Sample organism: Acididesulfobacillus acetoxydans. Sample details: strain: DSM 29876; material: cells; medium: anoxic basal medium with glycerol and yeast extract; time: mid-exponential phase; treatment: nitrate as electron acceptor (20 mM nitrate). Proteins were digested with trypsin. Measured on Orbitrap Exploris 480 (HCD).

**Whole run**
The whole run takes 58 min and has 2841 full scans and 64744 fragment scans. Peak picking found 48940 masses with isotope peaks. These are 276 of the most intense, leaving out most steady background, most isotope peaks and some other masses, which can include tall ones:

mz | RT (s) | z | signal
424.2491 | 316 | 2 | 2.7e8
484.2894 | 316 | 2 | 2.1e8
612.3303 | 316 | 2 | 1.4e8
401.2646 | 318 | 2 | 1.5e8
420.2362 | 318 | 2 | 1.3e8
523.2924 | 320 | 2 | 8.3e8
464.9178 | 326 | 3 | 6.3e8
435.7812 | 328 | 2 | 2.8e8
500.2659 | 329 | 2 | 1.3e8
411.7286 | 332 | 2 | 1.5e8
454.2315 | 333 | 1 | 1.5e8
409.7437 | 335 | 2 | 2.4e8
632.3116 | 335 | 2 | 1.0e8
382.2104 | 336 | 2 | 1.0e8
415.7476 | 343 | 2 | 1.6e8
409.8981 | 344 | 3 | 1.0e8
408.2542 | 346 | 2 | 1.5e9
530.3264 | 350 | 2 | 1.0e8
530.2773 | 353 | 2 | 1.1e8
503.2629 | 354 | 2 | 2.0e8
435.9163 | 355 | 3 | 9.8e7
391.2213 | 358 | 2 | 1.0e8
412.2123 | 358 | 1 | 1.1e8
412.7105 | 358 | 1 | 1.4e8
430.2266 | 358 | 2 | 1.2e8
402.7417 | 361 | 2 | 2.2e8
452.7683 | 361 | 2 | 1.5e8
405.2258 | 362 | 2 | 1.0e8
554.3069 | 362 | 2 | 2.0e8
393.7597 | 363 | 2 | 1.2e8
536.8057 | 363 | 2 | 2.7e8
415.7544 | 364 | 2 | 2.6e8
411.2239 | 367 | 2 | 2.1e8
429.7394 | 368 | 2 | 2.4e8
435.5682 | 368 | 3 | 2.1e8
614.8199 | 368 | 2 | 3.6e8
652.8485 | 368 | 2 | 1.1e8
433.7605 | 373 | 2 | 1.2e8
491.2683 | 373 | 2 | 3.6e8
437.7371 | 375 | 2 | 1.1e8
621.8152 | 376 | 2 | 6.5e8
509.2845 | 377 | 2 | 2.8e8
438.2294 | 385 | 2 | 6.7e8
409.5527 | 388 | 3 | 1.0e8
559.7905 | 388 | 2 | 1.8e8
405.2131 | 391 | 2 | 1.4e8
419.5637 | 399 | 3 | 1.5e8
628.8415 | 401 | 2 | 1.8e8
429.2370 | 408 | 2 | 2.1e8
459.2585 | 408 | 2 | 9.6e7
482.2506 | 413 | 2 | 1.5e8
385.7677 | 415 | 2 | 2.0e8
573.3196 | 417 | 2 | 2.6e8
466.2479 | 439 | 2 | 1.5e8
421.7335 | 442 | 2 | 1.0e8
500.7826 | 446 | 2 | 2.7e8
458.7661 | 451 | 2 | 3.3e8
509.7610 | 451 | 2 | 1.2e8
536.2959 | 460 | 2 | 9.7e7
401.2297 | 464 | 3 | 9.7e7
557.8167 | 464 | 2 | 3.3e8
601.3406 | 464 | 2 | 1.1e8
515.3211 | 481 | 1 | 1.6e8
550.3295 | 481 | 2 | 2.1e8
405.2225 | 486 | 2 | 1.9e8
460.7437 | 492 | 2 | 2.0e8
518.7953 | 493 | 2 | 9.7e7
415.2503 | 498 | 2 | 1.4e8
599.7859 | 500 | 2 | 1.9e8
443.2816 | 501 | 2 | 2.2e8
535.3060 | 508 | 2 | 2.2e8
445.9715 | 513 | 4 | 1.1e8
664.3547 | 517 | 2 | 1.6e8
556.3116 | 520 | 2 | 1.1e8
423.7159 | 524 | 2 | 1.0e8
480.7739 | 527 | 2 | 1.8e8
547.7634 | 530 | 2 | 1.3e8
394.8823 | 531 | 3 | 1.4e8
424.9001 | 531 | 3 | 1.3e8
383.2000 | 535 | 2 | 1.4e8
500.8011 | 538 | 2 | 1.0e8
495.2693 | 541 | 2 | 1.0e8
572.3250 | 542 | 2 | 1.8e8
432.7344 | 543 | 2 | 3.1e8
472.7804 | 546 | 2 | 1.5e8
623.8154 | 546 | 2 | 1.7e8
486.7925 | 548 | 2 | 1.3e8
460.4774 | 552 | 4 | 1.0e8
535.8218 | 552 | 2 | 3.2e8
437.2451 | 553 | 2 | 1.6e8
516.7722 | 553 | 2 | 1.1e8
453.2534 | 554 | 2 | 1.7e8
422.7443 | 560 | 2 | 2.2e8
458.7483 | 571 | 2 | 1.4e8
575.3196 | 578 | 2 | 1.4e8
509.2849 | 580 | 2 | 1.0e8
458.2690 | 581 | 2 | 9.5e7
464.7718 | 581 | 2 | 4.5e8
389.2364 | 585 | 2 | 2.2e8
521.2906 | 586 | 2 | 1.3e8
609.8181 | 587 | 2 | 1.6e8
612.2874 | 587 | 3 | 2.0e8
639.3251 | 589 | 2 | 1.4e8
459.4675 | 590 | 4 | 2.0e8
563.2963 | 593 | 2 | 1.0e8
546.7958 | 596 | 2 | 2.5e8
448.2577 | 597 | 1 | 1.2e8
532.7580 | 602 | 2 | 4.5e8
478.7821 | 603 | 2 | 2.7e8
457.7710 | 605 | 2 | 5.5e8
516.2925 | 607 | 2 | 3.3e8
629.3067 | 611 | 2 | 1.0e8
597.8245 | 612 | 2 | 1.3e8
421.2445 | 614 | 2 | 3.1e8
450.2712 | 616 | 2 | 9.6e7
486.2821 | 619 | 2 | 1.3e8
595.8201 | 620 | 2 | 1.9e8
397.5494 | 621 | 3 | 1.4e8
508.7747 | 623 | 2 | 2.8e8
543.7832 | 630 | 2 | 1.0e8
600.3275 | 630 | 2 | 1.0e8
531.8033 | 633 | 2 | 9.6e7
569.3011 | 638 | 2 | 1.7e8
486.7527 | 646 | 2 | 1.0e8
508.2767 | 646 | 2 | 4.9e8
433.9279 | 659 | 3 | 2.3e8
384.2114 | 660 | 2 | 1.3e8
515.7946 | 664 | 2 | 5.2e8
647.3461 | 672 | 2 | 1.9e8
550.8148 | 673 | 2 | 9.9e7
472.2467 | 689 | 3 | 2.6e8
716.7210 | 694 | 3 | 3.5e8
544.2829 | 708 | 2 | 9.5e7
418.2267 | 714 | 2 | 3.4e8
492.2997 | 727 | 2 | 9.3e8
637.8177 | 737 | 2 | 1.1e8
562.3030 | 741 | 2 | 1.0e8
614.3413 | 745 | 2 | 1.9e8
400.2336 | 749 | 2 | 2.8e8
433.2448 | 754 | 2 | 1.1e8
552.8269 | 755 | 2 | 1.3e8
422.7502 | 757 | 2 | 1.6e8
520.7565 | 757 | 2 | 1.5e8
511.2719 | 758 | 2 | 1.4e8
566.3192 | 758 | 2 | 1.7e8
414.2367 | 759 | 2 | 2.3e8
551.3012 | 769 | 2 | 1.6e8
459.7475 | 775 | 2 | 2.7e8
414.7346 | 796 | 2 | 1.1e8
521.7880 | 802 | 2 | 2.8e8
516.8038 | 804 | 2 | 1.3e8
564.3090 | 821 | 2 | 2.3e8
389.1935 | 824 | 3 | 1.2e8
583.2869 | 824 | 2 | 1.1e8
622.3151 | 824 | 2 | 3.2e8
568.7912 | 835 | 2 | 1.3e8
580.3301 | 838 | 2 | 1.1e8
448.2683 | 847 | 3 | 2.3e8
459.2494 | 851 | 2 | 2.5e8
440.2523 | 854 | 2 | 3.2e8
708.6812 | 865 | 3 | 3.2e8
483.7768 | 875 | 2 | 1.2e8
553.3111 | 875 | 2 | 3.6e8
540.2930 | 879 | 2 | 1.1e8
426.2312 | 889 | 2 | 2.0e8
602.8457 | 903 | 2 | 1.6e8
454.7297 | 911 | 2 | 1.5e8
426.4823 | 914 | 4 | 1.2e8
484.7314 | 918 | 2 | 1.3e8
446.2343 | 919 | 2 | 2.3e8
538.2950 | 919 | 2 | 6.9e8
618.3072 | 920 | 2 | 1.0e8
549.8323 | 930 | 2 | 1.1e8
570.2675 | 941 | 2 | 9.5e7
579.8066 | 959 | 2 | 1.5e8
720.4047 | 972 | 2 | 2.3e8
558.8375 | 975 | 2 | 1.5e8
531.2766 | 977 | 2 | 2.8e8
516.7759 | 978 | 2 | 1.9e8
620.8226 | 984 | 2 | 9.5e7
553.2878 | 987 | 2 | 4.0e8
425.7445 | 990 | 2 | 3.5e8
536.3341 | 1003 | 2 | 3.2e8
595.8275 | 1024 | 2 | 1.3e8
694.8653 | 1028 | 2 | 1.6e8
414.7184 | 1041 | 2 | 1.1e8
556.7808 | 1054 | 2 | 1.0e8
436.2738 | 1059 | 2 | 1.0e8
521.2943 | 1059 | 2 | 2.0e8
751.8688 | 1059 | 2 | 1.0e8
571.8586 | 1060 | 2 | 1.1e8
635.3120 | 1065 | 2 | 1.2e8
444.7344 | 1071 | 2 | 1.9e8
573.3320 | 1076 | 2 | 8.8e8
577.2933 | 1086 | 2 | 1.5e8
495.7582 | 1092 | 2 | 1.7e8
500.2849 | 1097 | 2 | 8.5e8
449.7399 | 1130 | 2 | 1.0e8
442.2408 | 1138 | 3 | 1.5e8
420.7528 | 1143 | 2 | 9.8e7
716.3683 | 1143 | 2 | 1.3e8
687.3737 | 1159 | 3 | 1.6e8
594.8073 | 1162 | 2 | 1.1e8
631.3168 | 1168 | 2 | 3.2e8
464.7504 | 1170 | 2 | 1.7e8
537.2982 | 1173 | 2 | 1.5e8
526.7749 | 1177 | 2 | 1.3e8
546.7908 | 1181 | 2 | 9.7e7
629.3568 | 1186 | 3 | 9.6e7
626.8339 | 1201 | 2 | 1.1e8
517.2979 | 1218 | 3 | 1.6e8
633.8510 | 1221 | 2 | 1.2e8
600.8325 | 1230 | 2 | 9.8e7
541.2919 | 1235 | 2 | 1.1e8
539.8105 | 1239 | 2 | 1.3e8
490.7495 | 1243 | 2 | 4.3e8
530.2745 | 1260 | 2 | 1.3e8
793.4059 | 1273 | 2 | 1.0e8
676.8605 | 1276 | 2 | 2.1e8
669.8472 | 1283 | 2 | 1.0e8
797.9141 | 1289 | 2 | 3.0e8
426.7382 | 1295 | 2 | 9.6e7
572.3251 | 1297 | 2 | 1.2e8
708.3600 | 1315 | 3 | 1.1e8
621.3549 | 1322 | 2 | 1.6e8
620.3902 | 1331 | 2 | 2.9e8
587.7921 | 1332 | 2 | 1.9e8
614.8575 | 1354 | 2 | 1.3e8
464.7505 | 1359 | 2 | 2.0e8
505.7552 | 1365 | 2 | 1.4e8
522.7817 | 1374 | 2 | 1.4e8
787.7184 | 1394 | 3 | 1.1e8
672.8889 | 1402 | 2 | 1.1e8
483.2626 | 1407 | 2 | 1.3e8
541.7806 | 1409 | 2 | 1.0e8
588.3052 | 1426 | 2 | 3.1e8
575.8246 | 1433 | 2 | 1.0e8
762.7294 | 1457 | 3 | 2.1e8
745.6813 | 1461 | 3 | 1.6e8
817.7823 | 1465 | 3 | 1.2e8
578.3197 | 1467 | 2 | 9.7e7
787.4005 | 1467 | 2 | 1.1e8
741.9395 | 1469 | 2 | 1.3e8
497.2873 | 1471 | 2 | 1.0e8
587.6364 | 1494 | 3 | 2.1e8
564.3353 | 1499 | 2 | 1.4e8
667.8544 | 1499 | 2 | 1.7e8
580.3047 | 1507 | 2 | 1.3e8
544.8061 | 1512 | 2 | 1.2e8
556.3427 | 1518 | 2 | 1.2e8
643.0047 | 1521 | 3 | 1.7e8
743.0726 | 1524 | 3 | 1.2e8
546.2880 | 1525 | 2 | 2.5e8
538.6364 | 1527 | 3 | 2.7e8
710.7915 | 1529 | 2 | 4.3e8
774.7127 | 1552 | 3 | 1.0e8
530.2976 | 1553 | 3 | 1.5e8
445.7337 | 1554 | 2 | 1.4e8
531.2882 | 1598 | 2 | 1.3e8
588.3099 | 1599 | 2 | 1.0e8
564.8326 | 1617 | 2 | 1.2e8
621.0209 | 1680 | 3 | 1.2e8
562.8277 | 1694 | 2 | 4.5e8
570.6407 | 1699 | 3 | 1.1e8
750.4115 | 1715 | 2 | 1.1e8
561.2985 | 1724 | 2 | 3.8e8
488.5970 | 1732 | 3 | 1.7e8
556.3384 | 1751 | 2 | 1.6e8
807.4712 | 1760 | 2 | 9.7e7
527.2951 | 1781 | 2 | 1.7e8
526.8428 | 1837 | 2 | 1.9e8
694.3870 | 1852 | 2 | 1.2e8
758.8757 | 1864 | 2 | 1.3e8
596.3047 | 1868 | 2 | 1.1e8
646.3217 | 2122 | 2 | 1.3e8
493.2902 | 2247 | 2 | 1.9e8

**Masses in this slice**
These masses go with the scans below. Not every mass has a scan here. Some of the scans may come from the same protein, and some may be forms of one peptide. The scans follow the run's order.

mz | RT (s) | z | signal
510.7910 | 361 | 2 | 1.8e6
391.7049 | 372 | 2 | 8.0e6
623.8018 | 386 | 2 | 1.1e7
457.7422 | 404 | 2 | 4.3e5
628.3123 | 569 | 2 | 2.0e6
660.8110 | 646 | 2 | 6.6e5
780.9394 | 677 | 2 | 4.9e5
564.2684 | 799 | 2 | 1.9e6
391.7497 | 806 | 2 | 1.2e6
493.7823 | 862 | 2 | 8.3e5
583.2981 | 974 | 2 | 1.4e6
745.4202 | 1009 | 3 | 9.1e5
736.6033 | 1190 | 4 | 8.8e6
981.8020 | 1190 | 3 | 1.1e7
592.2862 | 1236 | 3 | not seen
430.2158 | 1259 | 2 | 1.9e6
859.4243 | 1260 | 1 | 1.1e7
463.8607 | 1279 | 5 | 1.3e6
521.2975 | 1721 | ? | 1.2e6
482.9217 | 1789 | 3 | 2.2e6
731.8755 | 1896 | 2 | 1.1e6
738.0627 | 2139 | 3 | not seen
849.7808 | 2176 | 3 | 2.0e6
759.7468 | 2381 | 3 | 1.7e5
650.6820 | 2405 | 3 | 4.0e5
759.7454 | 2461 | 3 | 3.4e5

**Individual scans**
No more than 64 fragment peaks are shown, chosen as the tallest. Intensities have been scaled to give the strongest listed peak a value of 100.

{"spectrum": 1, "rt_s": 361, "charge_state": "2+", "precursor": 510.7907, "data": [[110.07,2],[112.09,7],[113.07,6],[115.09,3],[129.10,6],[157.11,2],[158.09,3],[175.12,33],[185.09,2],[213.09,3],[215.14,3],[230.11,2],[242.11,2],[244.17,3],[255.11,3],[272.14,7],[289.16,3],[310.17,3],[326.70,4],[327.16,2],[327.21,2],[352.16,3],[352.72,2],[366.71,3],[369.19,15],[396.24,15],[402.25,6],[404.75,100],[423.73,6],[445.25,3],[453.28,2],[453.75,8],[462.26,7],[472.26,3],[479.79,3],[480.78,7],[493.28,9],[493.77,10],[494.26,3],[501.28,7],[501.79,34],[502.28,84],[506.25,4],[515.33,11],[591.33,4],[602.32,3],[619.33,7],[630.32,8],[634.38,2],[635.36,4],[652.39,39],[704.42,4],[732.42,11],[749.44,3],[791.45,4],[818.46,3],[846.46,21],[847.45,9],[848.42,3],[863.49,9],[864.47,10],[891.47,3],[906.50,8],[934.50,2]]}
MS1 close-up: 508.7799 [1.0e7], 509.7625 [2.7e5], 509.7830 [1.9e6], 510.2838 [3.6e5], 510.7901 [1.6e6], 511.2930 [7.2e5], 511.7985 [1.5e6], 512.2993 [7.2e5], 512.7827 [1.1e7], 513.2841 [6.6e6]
Shortlist:
1) PDRHLINR (0.99)
Peak assignments: 110.07 (imm. H); 112.09 (imm. R-NH3); 157.11 (y1-H2O); 158.09 (y1-NH3); 175.12 (y1); 185.09 (a2); 213.09 (b2); 272.14 (y2-NH3); 289.16 (y2); 310.17 (b5++); 326.70 (y5++); 352.16 (b3-NH3); 366.71 (b6++); 369.19 (b3); 396.24 (y6-NH3++); 402.25 (y3); 404.75 (y6++); 423.73 (b7++); 453.75 (y7-NH3++); 462.26 (y7++); 501.79 (precursor-H2O++); 502.28 (precursor-NH3++); 506.25 (b4); 515.33 (y4); 591.33 (a5); 602.32 (b5-NH3); 619.33 (b5); 635.36 (y5-NH3); 652.39 (y5); 704.42 (a6); 732.42 (b6); 846.46 (b7); 906.50 (y7-NH3)

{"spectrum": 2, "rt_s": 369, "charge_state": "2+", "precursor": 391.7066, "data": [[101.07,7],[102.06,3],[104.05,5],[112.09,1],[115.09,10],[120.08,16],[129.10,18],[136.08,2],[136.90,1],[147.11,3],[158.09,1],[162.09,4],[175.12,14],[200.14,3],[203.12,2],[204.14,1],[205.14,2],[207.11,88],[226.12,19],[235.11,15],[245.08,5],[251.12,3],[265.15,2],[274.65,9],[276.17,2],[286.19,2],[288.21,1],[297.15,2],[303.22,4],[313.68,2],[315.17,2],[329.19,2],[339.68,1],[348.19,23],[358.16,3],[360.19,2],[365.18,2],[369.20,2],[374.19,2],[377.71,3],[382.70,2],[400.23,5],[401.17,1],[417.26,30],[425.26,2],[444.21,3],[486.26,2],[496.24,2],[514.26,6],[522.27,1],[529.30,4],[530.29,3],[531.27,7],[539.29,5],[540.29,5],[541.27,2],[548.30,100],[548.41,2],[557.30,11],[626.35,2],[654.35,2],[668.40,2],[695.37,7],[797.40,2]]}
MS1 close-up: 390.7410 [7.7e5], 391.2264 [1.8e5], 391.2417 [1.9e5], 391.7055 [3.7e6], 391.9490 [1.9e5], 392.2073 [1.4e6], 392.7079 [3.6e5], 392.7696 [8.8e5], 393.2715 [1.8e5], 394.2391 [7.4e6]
Shortlist:
1) QLGSSYK (0.35)
Peak assignments: 101.07 (a1); 129.10 (y1-H2O); 136.08 (imm. Y); 147.11 (y1); 382.70 (precursor-H2O++); 541.27 (y5); 654.35 (y6)

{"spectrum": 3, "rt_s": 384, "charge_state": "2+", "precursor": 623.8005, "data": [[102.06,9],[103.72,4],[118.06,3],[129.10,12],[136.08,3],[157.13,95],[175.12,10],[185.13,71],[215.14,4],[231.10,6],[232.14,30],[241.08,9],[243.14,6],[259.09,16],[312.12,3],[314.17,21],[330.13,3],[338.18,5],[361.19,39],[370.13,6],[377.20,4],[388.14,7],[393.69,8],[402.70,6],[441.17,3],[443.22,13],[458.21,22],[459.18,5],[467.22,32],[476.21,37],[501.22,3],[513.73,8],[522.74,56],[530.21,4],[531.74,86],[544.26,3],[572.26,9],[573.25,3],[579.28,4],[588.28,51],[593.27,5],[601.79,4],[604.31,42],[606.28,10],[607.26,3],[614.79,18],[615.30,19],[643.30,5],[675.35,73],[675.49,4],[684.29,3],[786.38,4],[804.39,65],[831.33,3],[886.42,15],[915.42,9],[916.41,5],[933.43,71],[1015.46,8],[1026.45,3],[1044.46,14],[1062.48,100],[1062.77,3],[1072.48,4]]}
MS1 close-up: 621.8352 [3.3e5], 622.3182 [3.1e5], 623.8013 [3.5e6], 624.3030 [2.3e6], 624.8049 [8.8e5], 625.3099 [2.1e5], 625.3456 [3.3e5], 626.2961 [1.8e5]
Shortlist:
1) ALEEEAKDEGR (0.99)
Peak assignments: 102.06 (imm. E); 157.13 (a2); 175.12 (y1); 185.13 (b2); 215.14 (internal-LE-CO); 231.10 (internal-EE-CO); 232.14 (y2); 241.08 (internal-EE-H2O); 243.14 (internal-LE); 259.09 (internal-EE); 312.12 (internal-EEA-H2O); 314.17 (b3); 330.13 (internal-EEA); 338.18 (y6++); 361.19 (y3); 370.13 (internal-EEE-H2O); 388.14 (internal-EEE); 393.69 (y7-H2O++); 402.70 (y7++); 443.22 (b4); 458.21 (y8-H2O++); 459.18 (internal-EEEA); 467.22 (y8++); 476.21 (y4); 501.22 (internal-LEEE); 522.74 (y9-H2O++); 531.74 (y9++); 544.26 (a5); 572.26 (b5); 579.28 (y10-H2O++); 588.28 (y10++); 604.31 (y5); 614.79 (precursor-H2O++); 615.30 (precursor-H2O++ iso1); 643.30 (b6); 675.35 (y6); 786.38 (y7-H2O); 804.39 (y7); 886.42 (b8); 915.42 (y8-H2O); 916.41 (y8-NH3); 933.43 (y8); 1015.46 (b9); 1044.46 (y9-H2O); 1062.48 (y9); 1072.48 (b10)

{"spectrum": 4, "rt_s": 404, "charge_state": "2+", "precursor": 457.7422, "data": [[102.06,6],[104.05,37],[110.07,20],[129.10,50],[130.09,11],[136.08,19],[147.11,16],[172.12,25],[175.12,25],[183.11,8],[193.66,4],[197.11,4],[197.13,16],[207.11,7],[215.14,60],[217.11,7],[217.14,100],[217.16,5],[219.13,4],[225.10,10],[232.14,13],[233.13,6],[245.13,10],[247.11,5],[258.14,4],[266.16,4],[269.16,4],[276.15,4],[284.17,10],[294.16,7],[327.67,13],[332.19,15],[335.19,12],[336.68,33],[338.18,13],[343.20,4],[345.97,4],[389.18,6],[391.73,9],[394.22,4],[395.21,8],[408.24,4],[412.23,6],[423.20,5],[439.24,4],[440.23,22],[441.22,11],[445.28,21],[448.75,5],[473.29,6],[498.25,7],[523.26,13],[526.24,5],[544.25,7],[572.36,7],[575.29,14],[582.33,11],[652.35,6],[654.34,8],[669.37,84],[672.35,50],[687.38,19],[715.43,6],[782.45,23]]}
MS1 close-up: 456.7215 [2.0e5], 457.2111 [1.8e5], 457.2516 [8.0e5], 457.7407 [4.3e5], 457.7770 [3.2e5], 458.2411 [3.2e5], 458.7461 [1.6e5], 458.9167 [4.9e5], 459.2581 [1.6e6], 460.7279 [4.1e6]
Shortlist:
1) EIPYQHK (0.95)
Peak assignments: 102.06 (a1); 110.07 (imm. H); 129.10 (y1-H2O); 130.09 (y1-NH3); 136.08 (imm. Y); 147.11 (y1); 215.14 (a2); 266.16 (y2-H2O); 284.17 (y2); 336.68 (y5++); 394.22 (y3-H2O); 395.21 (y3-NH3); 412.23 (y3); 526.24 (internal-PYQH); 575.29 (y4); 672.35 (y5)
Probably mixed in: VKDVAIGGR, 2+, precursor 457.78. Ions: 175.12 (y1); 232.14 (y2); 343.20 (b3); 473.29 (y5); 572.36 (y6); 687.38 (y7)

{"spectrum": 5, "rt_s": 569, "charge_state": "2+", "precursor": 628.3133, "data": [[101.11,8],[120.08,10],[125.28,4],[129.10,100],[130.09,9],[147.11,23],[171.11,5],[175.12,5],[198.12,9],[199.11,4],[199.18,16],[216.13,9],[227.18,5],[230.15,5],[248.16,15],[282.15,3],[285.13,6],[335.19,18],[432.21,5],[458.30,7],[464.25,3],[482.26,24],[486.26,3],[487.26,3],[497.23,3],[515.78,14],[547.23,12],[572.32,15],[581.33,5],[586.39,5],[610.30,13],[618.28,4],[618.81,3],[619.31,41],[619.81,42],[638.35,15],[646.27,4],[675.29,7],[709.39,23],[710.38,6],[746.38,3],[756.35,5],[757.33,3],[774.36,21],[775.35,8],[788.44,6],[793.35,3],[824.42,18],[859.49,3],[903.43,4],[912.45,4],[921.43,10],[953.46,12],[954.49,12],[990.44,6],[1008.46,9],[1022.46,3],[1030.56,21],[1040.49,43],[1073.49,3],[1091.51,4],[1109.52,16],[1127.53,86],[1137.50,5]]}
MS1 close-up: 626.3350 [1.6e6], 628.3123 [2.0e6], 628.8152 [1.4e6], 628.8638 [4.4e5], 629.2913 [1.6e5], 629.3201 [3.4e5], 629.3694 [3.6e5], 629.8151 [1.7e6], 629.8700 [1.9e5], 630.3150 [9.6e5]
Shortlist:
1) KSSEDAGVFSTK (0.99)
Peak assignments: 101.11 (a1); 120.08 (imm. F); 129.10 (y1-H2O); 130.09 (y1-NH3); 147.11 (y1); 198.12 (b2-H2O); 199.11 (b2-NH3); 216.13 (b2); 230.15 (y2-H2O); 248.16 (y2); 335.19 (y3); 432.21 (b4); 464.25 (y4-H2O); 482.26 (y4); 547.23 (b5); 581.33 (y5); 618.28 (b6); 619.31 (precursor-H2O++); 619.81 (precursor-NH3++); 638.35 (y6); 675.29 (b7); 709.39 (y7); 756.35 (b8-H2O); 757.33 (b8-NH3); 774.36 (b8); 824.42 (y8); 903.43 (b9-H2O); 921.43 (b9); 953.46 (y9); 990.44 (b10-H2O); 1008.46 (b10); 1040.49 (y10); 1091.51 (b11-H2O); 1109.52 (b11); 1127.53 (y11)
Probably mixed in: ILGNASDKPLTK, 2+, precursor 628.87. Ions: 227.18 (b2); 458.30 (y4); 586.39 (y5); 859.49 (y8); 1030.56 (y10)

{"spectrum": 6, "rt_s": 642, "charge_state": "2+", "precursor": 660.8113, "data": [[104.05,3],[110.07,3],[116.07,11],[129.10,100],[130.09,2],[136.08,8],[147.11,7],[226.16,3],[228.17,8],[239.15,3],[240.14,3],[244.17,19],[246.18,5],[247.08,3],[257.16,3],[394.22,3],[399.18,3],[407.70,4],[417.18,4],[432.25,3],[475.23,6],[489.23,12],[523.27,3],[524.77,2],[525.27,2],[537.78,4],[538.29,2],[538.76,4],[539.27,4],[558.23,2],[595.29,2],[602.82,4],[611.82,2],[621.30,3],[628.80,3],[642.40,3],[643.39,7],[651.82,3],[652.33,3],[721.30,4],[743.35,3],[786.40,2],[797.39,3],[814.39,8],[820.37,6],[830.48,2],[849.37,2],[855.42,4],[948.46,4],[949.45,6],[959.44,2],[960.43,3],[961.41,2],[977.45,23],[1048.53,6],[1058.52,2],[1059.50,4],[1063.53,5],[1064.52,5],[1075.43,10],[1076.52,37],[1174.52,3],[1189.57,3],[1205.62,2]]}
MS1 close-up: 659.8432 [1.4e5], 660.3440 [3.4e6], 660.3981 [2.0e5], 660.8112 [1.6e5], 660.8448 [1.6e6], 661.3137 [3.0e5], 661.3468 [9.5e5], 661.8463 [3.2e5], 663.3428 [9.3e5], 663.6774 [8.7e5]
Shortlist:
1) MDEDERIGEVK (0.90)
Peak assignments: 104.05 (imm. M); 129.10 (y1-H2O); 130.09 (y1-NH3); 147.11 (y1); 228.17 (y2-H2O); 246.18 (y2); 247.08 (b2); 432.25 (y4); 537.78 (y9++); 595.29 (y10++); 830.48 (y7); 1075.43 (b9); 1174.52 (b10); 1189.57 (y10)
Probably mixed in: KQHEGYAYVKP, 2+, precursor 660.34. Ions: 116.07 (y1); 244.17 (y2); 257.16 (b2); 394.22 (b3); 523.27 (b4); 743.35 (b6); 814.39 (b7); 977.45 (b8); 1063.53 (y9); 1076.52 (b9)

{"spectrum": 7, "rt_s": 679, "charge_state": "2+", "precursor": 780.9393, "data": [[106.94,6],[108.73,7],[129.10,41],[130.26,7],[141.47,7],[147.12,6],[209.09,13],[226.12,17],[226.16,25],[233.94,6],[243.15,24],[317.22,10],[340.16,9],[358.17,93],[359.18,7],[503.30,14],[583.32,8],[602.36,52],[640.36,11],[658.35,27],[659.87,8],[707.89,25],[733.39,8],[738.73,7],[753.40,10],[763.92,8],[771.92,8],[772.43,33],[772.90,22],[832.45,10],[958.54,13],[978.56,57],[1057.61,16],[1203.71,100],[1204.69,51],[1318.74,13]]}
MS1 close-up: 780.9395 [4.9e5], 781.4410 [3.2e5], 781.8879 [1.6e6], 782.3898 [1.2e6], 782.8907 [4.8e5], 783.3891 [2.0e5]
Shortlist:
1) NKDPKPLQHWAVK (0.99)
Peak assignments: 129.10 (y1-H2O); 147.12 (y1); 226.12 (b2-NH3); 226.16 (internal-PK); 243.15 (b2); 317.22 (y3); 340.16 (b3-H2O); 358.17 (b3); 503.30 (y4); 583.32 (b5); 602.36 (y10++); 640.36 (y5); 658.35 (b11++); 659.87 (y11++); 707.89 (b12++); 733.39 (internal-PLQHWA); 772.43 (precursor-NH3++); 978.56 (y8); 1203.71 (y10); 1318.74 (y11)

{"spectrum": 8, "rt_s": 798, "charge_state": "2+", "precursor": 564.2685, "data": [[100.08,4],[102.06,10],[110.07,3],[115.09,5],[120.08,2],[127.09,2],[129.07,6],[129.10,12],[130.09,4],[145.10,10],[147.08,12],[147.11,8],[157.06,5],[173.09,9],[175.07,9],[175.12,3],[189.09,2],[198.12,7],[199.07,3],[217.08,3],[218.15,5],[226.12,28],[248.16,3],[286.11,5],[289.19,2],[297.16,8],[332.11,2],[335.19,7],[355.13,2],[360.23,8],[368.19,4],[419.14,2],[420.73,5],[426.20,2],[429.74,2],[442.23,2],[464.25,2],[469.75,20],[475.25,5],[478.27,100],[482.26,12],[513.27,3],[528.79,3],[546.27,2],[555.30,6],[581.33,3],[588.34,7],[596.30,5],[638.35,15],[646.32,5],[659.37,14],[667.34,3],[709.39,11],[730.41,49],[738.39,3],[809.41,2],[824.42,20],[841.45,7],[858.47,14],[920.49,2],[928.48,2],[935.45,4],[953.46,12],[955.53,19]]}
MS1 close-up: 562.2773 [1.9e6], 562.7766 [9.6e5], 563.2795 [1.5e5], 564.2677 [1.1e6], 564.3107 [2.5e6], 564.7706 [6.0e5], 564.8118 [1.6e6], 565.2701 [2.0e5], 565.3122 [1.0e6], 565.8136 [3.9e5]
Against scan 5, this peptide measures about 128.09 Da lighter. Shared peaks include that scan's y2, y3, y4, y5, y6, y7, y8 and y9. Shifted by that mass: scan 5's b5 to 419.14 (b4 here).
Shortlist:
1) SSEDAGVFSTK (0.99)
Peak assignments: 102.06 (imm. E); 120.08 (imm. F); 129.10 (y1-H2O); 130.09 (y1-NH3); 147.08 (a2); 147.11 (y1); 157.06 (b2-H2O); 175.07 (b2); 248.16 (y2); 286.11 (b3-H2O); 332.11 (internal-SED); 335.19 (y3); 419.14 (b4); 464.25 (y4-H2O); 482.26 (y4); 581.33 (y5); 638.35 (y6); 709.39 (y7); 824.42 (y8); 935.45 (y9-H2O); 953.46 (y9)
Probably mixed in: ATPQAALDAAAK, 2+, precursor 564.31. Ions: 173.09 (b2); 218.15 (y2); 289.19 (y3); 360.23 (y4); 475.25 (y5); 588.34 (y6); 659.37 (y7); 730.41 (y8); 858.47 (y9); 955.53 (y10)

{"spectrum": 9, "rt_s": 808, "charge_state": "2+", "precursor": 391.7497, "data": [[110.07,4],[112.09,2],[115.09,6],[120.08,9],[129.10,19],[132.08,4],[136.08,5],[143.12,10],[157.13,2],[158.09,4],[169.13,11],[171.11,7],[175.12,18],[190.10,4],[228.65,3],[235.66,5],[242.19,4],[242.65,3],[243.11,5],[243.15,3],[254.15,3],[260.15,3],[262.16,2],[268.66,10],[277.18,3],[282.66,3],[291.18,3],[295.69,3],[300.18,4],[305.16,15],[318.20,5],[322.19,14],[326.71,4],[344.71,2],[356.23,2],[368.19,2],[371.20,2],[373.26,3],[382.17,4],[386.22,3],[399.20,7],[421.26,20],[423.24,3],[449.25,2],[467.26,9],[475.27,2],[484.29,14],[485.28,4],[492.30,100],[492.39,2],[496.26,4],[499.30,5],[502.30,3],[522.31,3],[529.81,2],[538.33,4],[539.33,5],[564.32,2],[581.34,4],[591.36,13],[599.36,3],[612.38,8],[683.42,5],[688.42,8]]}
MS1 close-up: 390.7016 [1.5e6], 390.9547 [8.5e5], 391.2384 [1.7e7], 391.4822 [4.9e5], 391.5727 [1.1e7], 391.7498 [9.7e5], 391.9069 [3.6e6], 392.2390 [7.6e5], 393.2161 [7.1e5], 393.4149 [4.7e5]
Shortlist:
1) VALINPR (0.90)
Peak assignments: 112.09 (imm. R-NH3); 143.12 (a2); 158.09 (y1-NH3); 171.11 (b2); 175.12 (y1); 386.22 (y3); 499.30 (y4); 612.38 (y5); 683.42 (y6)
Probably mixed in: LKNQPVAVFR, 3+, precursor 391.24. Ions: 242.19 (b2); 322.19 (y2); 356.23 (b3); 421.26 (y3); 484.29 (b4); 492.30 (y4); 581.34 (b5); 591.36 (y5); 688.42 (y6)

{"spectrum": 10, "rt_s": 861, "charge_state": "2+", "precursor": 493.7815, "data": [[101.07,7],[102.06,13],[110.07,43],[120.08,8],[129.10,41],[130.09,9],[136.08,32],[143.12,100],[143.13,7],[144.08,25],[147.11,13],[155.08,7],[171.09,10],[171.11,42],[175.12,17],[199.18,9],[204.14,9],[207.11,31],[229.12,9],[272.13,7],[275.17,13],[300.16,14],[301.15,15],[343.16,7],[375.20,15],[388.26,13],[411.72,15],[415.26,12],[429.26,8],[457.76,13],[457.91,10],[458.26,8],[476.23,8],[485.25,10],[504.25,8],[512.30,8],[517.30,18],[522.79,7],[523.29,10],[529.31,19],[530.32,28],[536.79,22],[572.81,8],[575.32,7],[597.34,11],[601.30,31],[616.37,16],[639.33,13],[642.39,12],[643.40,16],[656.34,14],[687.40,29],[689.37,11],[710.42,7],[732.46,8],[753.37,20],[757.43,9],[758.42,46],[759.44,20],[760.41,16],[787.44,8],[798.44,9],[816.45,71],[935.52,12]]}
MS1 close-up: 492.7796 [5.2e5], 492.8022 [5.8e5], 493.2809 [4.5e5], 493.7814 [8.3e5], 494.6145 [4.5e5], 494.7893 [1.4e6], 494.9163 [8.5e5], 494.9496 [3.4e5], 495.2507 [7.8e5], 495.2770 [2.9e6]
Shortlist:
1) AVEAVELAGK (0.99)
Peak assignments: 102.06 (imm. E); 129.10 (y1-H2O); 130.09 (y1-NH3); 143.12 (a2); 147.11 (y1); 171.11 (b2); 204.14 (y2); 275.17 (y3); 300.16 (b3); 388.26 (y4); 517.30 (y5); 616.37 (y6); 687.40 (y7); 798.44 (y8-H2O); 816.45 (y8)

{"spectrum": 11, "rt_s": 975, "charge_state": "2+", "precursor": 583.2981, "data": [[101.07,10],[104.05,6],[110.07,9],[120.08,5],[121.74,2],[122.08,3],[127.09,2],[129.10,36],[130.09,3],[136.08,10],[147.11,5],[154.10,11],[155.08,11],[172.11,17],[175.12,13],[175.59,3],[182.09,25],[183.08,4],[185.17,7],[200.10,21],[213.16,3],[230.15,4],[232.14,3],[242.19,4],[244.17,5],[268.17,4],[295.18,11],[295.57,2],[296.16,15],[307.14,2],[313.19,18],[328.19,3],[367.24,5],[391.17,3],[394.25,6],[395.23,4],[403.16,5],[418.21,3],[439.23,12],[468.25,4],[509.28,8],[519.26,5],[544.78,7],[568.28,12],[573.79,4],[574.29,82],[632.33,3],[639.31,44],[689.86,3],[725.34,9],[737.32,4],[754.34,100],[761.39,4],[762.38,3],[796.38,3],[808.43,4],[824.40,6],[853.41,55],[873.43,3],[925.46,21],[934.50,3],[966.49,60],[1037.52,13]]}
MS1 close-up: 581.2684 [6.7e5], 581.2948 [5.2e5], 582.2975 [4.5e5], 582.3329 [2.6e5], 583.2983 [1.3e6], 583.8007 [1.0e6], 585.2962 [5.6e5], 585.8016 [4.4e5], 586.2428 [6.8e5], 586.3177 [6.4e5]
Shortlist:
1) QALVDAETYR (0.99)
Peak assignments: 101.07 (a1); 136.08 (imm. Y); 172.11 (a2); 175.12 (y1); 182.09 (b2-H2O); 183.08 (b2-NH3); 185.17 (internal-LV-CO); 200.10 (b2); 213.16 (internal-LV); 295.18 (b3-H2O); 296.16 (b3-NH3); 313.19 (b3); 328.19 (internal-LVD); 394.25 (b4-H2O); 395.23 (b4-NH3); 439.23 (y3); 509.28 (b5-H2O); 568.28 (y4); 574.29 (precursor-H2O++); 639.31 (y5); 754.34 (y6); 853.41 (y7); 966.49 (y8); 1037.52 (y9)

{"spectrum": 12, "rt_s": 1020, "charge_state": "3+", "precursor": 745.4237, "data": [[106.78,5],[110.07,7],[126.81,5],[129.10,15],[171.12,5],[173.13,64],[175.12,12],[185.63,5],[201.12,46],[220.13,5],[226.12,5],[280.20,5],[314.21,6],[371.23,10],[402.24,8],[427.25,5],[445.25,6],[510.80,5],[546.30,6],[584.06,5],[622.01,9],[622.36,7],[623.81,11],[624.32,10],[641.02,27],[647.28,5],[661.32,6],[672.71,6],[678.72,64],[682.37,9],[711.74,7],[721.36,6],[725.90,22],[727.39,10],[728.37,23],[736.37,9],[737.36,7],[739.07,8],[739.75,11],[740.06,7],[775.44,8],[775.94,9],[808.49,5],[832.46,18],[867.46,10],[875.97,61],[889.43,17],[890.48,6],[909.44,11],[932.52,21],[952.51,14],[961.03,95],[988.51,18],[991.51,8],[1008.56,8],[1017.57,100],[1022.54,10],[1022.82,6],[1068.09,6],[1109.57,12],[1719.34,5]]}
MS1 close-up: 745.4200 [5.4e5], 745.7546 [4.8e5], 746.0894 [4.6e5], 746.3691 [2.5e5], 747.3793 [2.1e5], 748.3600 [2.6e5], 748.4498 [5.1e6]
Shortlist:
1) TVLGLSNVSQKSPDRHLINR (0.99)
Peak assignments: 110.07 (imm. H); 171.12 (internal-LG); 173.13 (a2); 175.12 (y1); 201.12 (b2); 314.21 (b3); 371.23 (b4); 510.80 (y8++); 641.02 (y17+++); 678.72 (y18+++); 711.74 (y19+++); 725.90 (y12++); 739.75 (precursor-NH3+++); 775.44 (y13++); 775.94 (y13++ iso1); 808.49 (y6); 832.46 (y14++); 867.46 (y15-NH3++); 875.97 (y15++); 932.52 (y16++); 952.51 (y17-NH3++); 961.03 (y17++); 1008.56 (y18-H2O++); 1017.57 (y18++)

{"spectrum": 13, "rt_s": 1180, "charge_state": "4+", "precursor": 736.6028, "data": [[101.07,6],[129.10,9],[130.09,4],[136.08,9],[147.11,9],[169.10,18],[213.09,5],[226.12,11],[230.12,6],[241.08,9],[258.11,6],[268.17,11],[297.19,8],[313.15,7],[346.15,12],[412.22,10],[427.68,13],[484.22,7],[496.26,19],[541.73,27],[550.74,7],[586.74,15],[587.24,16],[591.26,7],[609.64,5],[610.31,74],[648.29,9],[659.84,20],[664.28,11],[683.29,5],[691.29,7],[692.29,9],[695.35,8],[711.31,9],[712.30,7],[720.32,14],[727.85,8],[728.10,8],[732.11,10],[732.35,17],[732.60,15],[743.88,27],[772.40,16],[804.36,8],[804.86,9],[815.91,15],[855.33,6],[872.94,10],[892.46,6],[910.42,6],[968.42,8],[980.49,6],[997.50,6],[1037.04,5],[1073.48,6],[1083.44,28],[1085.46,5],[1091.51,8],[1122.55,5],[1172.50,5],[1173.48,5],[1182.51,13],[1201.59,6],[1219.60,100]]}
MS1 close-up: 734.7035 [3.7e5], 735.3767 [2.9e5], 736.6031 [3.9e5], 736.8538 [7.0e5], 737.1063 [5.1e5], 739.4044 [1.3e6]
Shortlist:
1) QEEGGAHYLDVNSGPAVPTEERPEAYK (0.90)
Peak assignments: 101.07 (a1); 129.10 (y1-H2O); 130.09 (y1-NH3); 136.08 (imm. Y); 147.11 (y1); 169.10 (internal-PA); 226.12 (internal-GPA); 230.12 (a2); 241.08 (b2-NH3); 258.11 (b2); 268.17 (internal-PAV); 313.15 (internal-SGPA); 346.15 (b7-H2O++); 427.68 (b8-H2O++); 484.22 (b9-H2O++); 496.26 (y13+++); 541.73 (b10-H2O++); 550.74 (b10++); 610.31 (y10++); 648.29 (b12-H2O++); 659.84 (y11++); 691.29 (b7-H2O); 695.35 (y12++); 720.32 (b14-H2O++); 732.11 (precursor-H2O++++); 732.35 (precursor-NH3++++); 743.88 (y13++); 772.40 (y14++); 804.36 (b16-H2O++); 804.86 (b16-NH3++); 815.91 (y15++); 855.33 (b8-NH3); 872.94 (y16++); 892.46 (y7); 968.42 (b9-NH3); 1083.44 (b10-NH3); 1122.55 (y9); 1182.51 (b11-NH3); 1201.59 (y10-H2O); 1219.60 (y10)

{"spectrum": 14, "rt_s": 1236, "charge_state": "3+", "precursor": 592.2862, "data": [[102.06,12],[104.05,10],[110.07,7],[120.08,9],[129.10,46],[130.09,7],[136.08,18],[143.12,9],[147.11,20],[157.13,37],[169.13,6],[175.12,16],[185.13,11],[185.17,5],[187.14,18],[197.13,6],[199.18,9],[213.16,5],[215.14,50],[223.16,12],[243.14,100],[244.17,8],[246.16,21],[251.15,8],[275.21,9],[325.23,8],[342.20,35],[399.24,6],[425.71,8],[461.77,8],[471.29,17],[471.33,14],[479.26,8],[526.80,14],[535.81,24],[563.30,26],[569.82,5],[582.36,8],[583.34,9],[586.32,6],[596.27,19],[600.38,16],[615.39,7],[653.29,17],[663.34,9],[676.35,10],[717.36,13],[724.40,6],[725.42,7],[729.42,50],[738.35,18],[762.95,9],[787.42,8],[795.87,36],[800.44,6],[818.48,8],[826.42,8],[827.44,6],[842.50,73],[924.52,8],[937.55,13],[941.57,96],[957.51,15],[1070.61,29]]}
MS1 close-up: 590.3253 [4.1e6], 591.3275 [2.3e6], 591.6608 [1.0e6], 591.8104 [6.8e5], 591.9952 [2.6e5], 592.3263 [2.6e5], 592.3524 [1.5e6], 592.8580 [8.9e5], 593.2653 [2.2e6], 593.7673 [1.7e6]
Shortlist:
1) AIDGINPEDEGFRDAR (0.90)
Peak assignments: 102.06 (imm. E); 120.08 (imm. F); 157.13 (a2); 175.12 (y1); 185.13 (b2); 246.16 (y2); 425.71 (y7++); 596.27 (y10++); 653.29 (y11++); 663.34 (b7-H2O); 738.35 (y13++); 795.87 (y14++)

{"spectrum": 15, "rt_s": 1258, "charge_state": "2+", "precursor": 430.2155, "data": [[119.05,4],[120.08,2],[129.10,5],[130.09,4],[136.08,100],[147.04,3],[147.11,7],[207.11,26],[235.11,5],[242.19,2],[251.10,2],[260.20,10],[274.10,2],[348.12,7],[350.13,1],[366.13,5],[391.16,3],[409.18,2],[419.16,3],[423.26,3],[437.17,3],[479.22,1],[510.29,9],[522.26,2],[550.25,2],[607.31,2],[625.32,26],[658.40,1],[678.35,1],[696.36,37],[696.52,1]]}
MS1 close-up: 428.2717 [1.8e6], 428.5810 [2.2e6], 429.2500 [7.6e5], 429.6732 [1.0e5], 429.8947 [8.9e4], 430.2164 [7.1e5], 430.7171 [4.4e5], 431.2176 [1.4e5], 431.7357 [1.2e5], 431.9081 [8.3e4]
Shortlist:
1) YADSYLK (0.99)
Peak assignments: 129.10 (y1-H2O); 130.09 (y1-NH3); 136.08 (imm. Y); 147.11 (y1); 207.11 (a2); 235.11 (b2); 242.19 (y2-H2O); 251.10 (internal-SY); 260.20 (y2); 274.10 (internal-ADS); 348.12 (internal-DSY-H2O); 350.13 (b3); 366.13 (internal-DSY); 409.18 (a4); 419.16 (b4-H2O); 423.26 (y3); 437.17 (b4); 479.22 (internal-DSYL); 510.29 (y4); 607.31 (y5-H2O); 625.32 (y5); 678.35 (y6-H2O); 696.36 (y6)

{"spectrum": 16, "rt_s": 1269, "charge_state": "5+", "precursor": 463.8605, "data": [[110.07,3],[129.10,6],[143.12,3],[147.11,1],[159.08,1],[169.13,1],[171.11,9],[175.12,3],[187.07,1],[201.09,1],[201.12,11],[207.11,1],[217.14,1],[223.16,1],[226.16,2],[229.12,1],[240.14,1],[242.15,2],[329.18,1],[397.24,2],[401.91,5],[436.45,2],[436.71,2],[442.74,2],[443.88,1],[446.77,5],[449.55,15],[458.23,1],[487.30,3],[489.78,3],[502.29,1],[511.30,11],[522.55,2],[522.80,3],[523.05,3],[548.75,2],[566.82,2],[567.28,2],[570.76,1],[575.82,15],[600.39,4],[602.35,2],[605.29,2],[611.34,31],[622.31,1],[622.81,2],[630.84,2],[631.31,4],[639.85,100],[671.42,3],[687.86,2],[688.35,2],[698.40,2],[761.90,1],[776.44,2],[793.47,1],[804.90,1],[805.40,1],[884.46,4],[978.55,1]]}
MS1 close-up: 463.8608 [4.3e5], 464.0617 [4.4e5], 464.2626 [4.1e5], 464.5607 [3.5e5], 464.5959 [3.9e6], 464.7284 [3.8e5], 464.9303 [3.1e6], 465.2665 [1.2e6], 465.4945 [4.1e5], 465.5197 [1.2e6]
Against scan 7, the neutral mass is about 754.40 Da heavier. Shared peaks include that scan's y1, y8 and y10++.
Shortlist:
1) DIGEALRNKDPKPLQHWAVK (0.60)
Peak assignments: 110.07 (imm. H); 129.10 (y1-H2O); 147.11 (y1); 201.12 (a2); 229.12 (b2); 401.91 (y10+++); 489.78 (y8++); 602.35 (y10++); 978.55 (y8)

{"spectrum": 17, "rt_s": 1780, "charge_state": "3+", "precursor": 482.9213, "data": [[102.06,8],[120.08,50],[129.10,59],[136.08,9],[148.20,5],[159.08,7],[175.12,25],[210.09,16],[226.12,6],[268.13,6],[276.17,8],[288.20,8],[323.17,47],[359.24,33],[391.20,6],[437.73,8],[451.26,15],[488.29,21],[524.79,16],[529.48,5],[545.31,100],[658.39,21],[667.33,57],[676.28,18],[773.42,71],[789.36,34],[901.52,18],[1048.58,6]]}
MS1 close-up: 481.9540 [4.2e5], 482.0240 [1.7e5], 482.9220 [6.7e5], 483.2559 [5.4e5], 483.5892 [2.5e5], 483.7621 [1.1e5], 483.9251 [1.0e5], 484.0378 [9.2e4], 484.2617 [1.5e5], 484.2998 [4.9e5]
Shortlist:
1) IN[Ammonia-loss]GMFKDIGEALR (0.75)
Peak assignments: 102.06 (imm. E); 120.08 (imm. F); 175.12 (y1); 268.13 (b3); 276.17 (internal-FK); 288.20 (y2); 359.24 (y3); 391.20 (internal-FKD); 451.26 (y8++); 488.29 (y4); 524.79 (y9++); 545.31 (y5); 658.39 (y6); 667.33 (y12++); 773.42 (y7); 789.36 (b7); 901.52 (y8); 1048.58 (y9)

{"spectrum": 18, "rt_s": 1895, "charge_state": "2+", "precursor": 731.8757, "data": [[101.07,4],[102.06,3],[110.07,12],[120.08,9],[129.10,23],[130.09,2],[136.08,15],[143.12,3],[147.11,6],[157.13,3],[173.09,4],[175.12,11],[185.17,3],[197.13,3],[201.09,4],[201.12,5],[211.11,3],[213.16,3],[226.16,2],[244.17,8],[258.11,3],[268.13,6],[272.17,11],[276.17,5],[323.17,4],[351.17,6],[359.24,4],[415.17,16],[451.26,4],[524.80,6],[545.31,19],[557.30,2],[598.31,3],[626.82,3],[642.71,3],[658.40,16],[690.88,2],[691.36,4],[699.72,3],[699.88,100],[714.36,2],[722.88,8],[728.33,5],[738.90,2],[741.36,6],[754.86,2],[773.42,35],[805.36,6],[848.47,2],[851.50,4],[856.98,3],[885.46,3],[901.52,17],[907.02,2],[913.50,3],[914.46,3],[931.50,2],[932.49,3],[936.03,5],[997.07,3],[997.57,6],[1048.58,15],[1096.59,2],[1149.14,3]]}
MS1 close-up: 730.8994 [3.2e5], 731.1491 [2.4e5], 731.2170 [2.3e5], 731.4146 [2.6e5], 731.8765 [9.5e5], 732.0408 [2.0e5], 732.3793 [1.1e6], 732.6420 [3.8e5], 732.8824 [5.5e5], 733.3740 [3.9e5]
Shortlist:
1) IN[Ammonia-loss]GM[Oxidation]FKDIGEALR (0.75)
Peak assignments: 102.06 (imm. E); 120.08 (imm. F); 175.12 (y1); 211.11 (b2); 258.11 (internal-GEA); 268.13 (b3); 351.17 (b4-CH4SO); 359.24 (y3); 415.17 (b4); 451.26 (y8++); 524.80 (y9++); 545.31 (y5); 598.31 (y10++); 626.82 (y11++); 658.40 (y6); 699.88 (precursor-CH4SO++); 722.88 (precursor-H2O++); 741.36 (b7-CH4SO); 773.42 (y7); 805.36 (b7); 901.52 (y8); 1048.58 (y9)

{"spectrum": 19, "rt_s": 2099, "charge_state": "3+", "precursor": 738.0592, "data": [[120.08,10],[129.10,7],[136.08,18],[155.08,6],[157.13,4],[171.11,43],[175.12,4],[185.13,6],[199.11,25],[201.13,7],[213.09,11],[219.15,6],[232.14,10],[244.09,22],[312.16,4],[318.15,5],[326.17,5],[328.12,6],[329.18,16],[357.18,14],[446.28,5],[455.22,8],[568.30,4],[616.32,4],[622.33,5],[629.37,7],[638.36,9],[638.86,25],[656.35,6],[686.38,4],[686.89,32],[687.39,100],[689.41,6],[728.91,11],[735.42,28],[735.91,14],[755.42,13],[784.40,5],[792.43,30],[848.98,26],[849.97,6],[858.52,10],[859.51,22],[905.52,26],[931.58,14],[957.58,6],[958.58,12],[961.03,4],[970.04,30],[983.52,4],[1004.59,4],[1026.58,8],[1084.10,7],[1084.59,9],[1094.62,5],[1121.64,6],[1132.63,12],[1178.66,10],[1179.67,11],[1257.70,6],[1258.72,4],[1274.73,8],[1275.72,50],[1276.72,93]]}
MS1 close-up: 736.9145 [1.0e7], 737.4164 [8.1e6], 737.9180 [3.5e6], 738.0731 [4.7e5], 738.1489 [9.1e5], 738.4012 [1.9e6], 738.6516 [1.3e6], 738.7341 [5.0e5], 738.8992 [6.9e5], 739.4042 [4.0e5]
Shortlist:
1) VFPM[Oxidation]AVQFNASVIGLTMDKK (0.90)
Peak assignments: 120.08 (imm. F); 129.10 (y1-H2O); 219.15 (a2); 622.33 (y5); 735.42 (y6); 792.43 (y7); 905.52 (y8); 983.52 (y18++); 1004.59 (y9)

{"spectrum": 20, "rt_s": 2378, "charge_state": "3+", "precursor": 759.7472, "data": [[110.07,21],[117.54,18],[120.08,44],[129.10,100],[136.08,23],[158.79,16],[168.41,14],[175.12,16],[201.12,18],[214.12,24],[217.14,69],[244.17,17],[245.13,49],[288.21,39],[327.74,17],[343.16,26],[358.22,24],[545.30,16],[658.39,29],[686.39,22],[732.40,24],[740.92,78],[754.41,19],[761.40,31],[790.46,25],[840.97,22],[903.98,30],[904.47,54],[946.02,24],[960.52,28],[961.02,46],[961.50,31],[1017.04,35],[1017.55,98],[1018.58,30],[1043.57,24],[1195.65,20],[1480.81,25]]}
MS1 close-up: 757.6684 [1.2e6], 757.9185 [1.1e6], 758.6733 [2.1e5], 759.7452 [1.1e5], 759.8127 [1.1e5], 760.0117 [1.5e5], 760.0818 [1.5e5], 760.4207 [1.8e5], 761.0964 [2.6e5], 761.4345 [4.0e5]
Shortlist:
1) MIIIGERIN[Deamidated]GMFKDIGEALR (0.35)
2) MIIIGER[Deamidated]INGMFKDIGEALR (0.05)
Localization is not certain.
Peak assignments, taking the likeliest candidate: 120.08 (imm. F); 175.12 (y1); 217.14 (a2); 245.13 (b2); 288.21 (y2); 358.22 (b3); 545.30 (y5); 658.39 (y6); 903.98 (y16++); 960.52 (y17++); 961.02 (y17++ iso1); 1017.04 (y18++)

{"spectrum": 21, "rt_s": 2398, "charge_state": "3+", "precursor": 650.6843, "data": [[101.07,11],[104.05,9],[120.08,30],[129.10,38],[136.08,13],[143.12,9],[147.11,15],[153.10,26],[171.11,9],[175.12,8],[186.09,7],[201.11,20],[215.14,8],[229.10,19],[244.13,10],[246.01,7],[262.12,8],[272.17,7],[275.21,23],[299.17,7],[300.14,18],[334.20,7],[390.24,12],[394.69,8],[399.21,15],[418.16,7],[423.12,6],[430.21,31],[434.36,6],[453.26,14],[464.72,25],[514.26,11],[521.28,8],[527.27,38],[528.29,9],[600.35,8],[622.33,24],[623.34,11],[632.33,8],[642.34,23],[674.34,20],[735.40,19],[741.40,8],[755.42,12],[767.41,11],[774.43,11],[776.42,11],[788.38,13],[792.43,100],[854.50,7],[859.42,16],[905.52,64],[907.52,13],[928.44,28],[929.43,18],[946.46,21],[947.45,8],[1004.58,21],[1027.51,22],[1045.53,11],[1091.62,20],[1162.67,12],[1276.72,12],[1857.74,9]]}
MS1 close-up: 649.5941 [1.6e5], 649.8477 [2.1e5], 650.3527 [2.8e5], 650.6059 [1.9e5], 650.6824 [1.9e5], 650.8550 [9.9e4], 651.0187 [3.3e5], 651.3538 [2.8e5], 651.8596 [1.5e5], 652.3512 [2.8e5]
Relative to scan 19, the neutral mass is about 262.12 Da lighter. Shared peaks include that scan's y5, y6, y7, y8 and y9.
Shortlist:
1) PMAVQFNASVIGLTMDKK (0.99)
Peak assignments: 101.07 (imm. Q); 104.05 (imm. M); 120.08 (imm. F); 129.10 (y1-H2O); 143.12 (internal-AV-CO); 147.11 (y1); 171.11 (internal-AV); 186.09 (internal-NA); 201.11 (a2); 215.14 (internal-LT); 229.10 (b2); 244.13 (internal-DK); 262.12 (internal-FN); 275.21 (y2); 299.17 (internal-AVQ); 300.14 (b3); 390.24 (y3); 399.21 (b4); 430.21 (internal-MAVQ); 453.26 (y8++); 521.28 (y4); 527.27 (b5); 622.33 (y5); 674.34 (b6); 735.40 (y6); 767.41 (y14-H2O++); 774.43 (y7-H2O); 776.42 (y14++); 788.38 (b7); 792.43 (y7); 859.42 (b8); 905.52 (y8); 928.44 (b9-H2O); 929.43 (b9-NH3); 946.46 (b9); 1004.58 (y9); 1027.51 (b10-H2O); 1045.53 (b10); 1091.62 (y10); 1162.67 (y11); 1276.72 (y12)

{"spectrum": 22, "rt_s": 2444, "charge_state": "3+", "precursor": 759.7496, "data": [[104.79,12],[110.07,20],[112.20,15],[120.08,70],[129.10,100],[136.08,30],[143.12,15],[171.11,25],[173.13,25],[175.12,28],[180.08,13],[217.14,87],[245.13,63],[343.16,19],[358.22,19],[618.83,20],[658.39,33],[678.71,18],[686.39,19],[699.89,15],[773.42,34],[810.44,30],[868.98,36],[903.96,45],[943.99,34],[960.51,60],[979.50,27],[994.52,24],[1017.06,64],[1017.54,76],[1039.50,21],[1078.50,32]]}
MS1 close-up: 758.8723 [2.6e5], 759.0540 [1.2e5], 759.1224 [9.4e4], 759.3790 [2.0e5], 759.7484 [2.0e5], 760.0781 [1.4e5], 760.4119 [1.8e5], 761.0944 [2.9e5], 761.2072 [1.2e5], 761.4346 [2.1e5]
Shortlist:
1) MIIIGERIN[Deamidated]GMFKDIGEALR (0.75)
Peak assignments: 120.08 (imm. F); 143.12 (internal-IG-CO); 171.11 (internal-IG); 175.12 (y1); 217.14 (a2); 245.13 (b2); 358.22 (b3); 618.83 (y11++); 658.39 (y6); 773.42 (y7); 903.96 (y16++); 960.51 (y17++); 1017.06 (y18++)

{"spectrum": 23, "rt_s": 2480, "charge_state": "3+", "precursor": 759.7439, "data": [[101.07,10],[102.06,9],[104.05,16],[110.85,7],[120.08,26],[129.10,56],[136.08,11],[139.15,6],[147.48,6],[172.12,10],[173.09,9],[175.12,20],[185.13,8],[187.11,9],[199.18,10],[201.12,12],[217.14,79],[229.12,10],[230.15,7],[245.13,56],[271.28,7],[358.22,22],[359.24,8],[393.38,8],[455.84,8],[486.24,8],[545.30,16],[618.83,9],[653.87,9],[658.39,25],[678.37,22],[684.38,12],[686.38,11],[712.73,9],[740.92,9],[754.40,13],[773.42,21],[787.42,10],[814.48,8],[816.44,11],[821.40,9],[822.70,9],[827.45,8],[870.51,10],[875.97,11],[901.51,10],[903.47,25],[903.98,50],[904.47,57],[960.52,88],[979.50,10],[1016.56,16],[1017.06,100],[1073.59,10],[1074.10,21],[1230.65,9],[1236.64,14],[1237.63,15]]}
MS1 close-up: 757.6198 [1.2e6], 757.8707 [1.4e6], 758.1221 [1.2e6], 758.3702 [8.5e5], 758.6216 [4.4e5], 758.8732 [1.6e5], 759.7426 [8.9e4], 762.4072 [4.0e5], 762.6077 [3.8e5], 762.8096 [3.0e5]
Shortlist:
1) MIIIGERIN[Deamidated]GMFKDIGEALR (0.90)
Peak assignments: 102.06 (imm. E); 104.05 (imm. M); 120.08 (imm. F); 175.12 (y1); 185.13 (internal-AL); 201.12 (internal-IN[Deamidated]-CO); 217.14 (a2); 229.12 (internal-IN[Deamidated]); 245.13 (b2); 358.22 (b3); 359.24 (y3); 545.30 (y5); 618.83 (y11++); 658.39 (y6); 678.37 (y18+++); 773.42 (y7); 901.51 (y8); 903.98 (y16++); 960.52 (y17++); 1017.06 (y18++); 1073.59 (y19++); 1074.10 (y19++ iso1); 1236.64 (y11)

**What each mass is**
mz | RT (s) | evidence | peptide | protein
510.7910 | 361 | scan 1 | PDRHLINR | Dihydropteroate synthase, DHPS (A0A8S0XC08)
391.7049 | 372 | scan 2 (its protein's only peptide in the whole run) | QLGSSYK (only a guess) | Nif-specific regulatory protein (A0A8S0X464), if the peptide is right (rests on one peptide)
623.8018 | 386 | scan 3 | ALEEEAKDEGR | Rpn family recombination-promoting nuclease/putative transposase (A0A8S0X2Z1)
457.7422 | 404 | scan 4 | EIPYQHK | Rpn family recombination-promoting nuclease/putative transposase (A0A8S0X2Z1)
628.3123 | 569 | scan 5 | KSSEDAGVFSTK | hisB
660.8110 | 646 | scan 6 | MDEDERIGEVK | Uncharacterized protein (A0A8S0WEY0)
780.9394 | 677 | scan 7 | NKDPKPLQHWAVK | Dihydropteroate synthase, DHPS (A0A8S0XC08)
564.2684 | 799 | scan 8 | SSEDAGVFSTK | hisB
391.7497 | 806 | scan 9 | VALINPR | Uncharacterized protein (A0A8S0WEY0)
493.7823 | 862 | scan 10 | AVEAVELAGK | Rpn family recombination-promoting nuclease/putative transposase (A0A8S0X2Z1)
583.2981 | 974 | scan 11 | QALVDAETYR | Amidohydrolase (A0A8S0WMQ7)
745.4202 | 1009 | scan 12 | TVLGLSNVSQKSPDRHLINR | Dihydropteroate synthase, DHPS (A0A8S0XC08)
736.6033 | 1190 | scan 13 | QEEGGAHYLDVNSGPAVPTEERPEAYK | Dihydropteroate synthase, DHPS (A0A8S0XC08)
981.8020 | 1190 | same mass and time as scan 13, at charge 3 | QEEGGAHYLDVNSGPAVPTEERPEAYK | Dihydropteroate synthase, DHPS (A0A8S0XC08)
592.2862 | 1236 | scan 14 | AIDGINPEDEGFRDAR | Amidohydrolase (A0A8S0WMQ7)
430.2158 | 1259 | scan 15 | YADSYLK | Dihydropteroate synthase, DHPS (A0A8S0XC08)
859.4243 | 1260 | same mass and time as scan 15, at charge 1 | YADSYLK | Dihydropteroate synthase, DHPS (A0A8S0XC08)
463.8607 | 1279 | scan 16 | DIGEALRNKDPKPLQHWAVK (uncertain) | Dihydropteroate synthase, DHPS (A0A8S0XC08), if the peptide is right
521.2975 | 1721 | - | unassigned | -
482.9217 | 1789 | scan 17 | IN[Ammonia-loss]GMFKDIGEALR (uncertain) | Dihydropteroate synthase, DHPS (A0A8S0XC08), if the peptide is right
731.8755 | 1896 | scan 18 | IN[Ammonia-loss]GM[Oxidation]FKDIGEALR (uncertain) | Dihydropteroate synthase, DHPS (A0A8S0XC08), if the peptide is right
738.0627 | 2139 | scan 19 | VFPM[Oxidation]AVQFNASVIGLTMDKK | Dihydropteroate synthase, DHPS (A0A8S0XC08)
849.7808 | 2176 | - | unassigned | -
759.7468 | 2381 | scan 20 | MIIIGERIN[Deamidated]GMFKDIGEALR (only a guess) | Dihydropteroate synthase, DHPS (A0A8S0XC08), if the peptide is right
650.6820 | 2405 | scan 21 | PMAVQFNASVIGLTMDKK | Dihydropteroate synthase, DHPS (A0A8S0XC08)
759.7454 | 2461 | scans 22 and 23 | MIIIGERIN[Deamidated]GMFKDIGEALR | Dihydropteroate synthase, DHPS (A0A8S0XC08)

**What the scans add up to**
- Scans 1, 7, 12, 13, 15, 19, 21 and 23: 8 peptides of Dihydropteroate synthase, DHPS (DEACI_1300, A0A8S0XC08). These scans cover residues 1-60, 110-129, 195-214 and 253-259 of its 264 residues. Scans 16, 17, 18, 20 and 22 may belong here too.
- Scans 3, 4 and 10: 3 peptides of Rpn family recombination-promoting nuclease/putative transposase (DEACI_0246, A0A8S0X2Z1). These scans cover residues 5-11, 175-184 and 226-236 of its 277 residues.
- Scans 5 and 8: 2 peptides of Imidazoleglycerol-phosphate dehydratase (hisB, A0A8S0W4G6). These scans cover residues 304-315 of its 318 residues.
- Scans 6 and 9: 2 peptides of Uncharacterized protein (DEACI_1095, A0A8S0WEY0). These scans cover residues 1-11 and 22-28 of its 105 residues.
- Scans 11 and 14: 2 peptides of Amidohydrolase (DEACI_0623, A0A8S0WMQ7). These scans cover residues 96-111 and 184-193 of its 399 residues.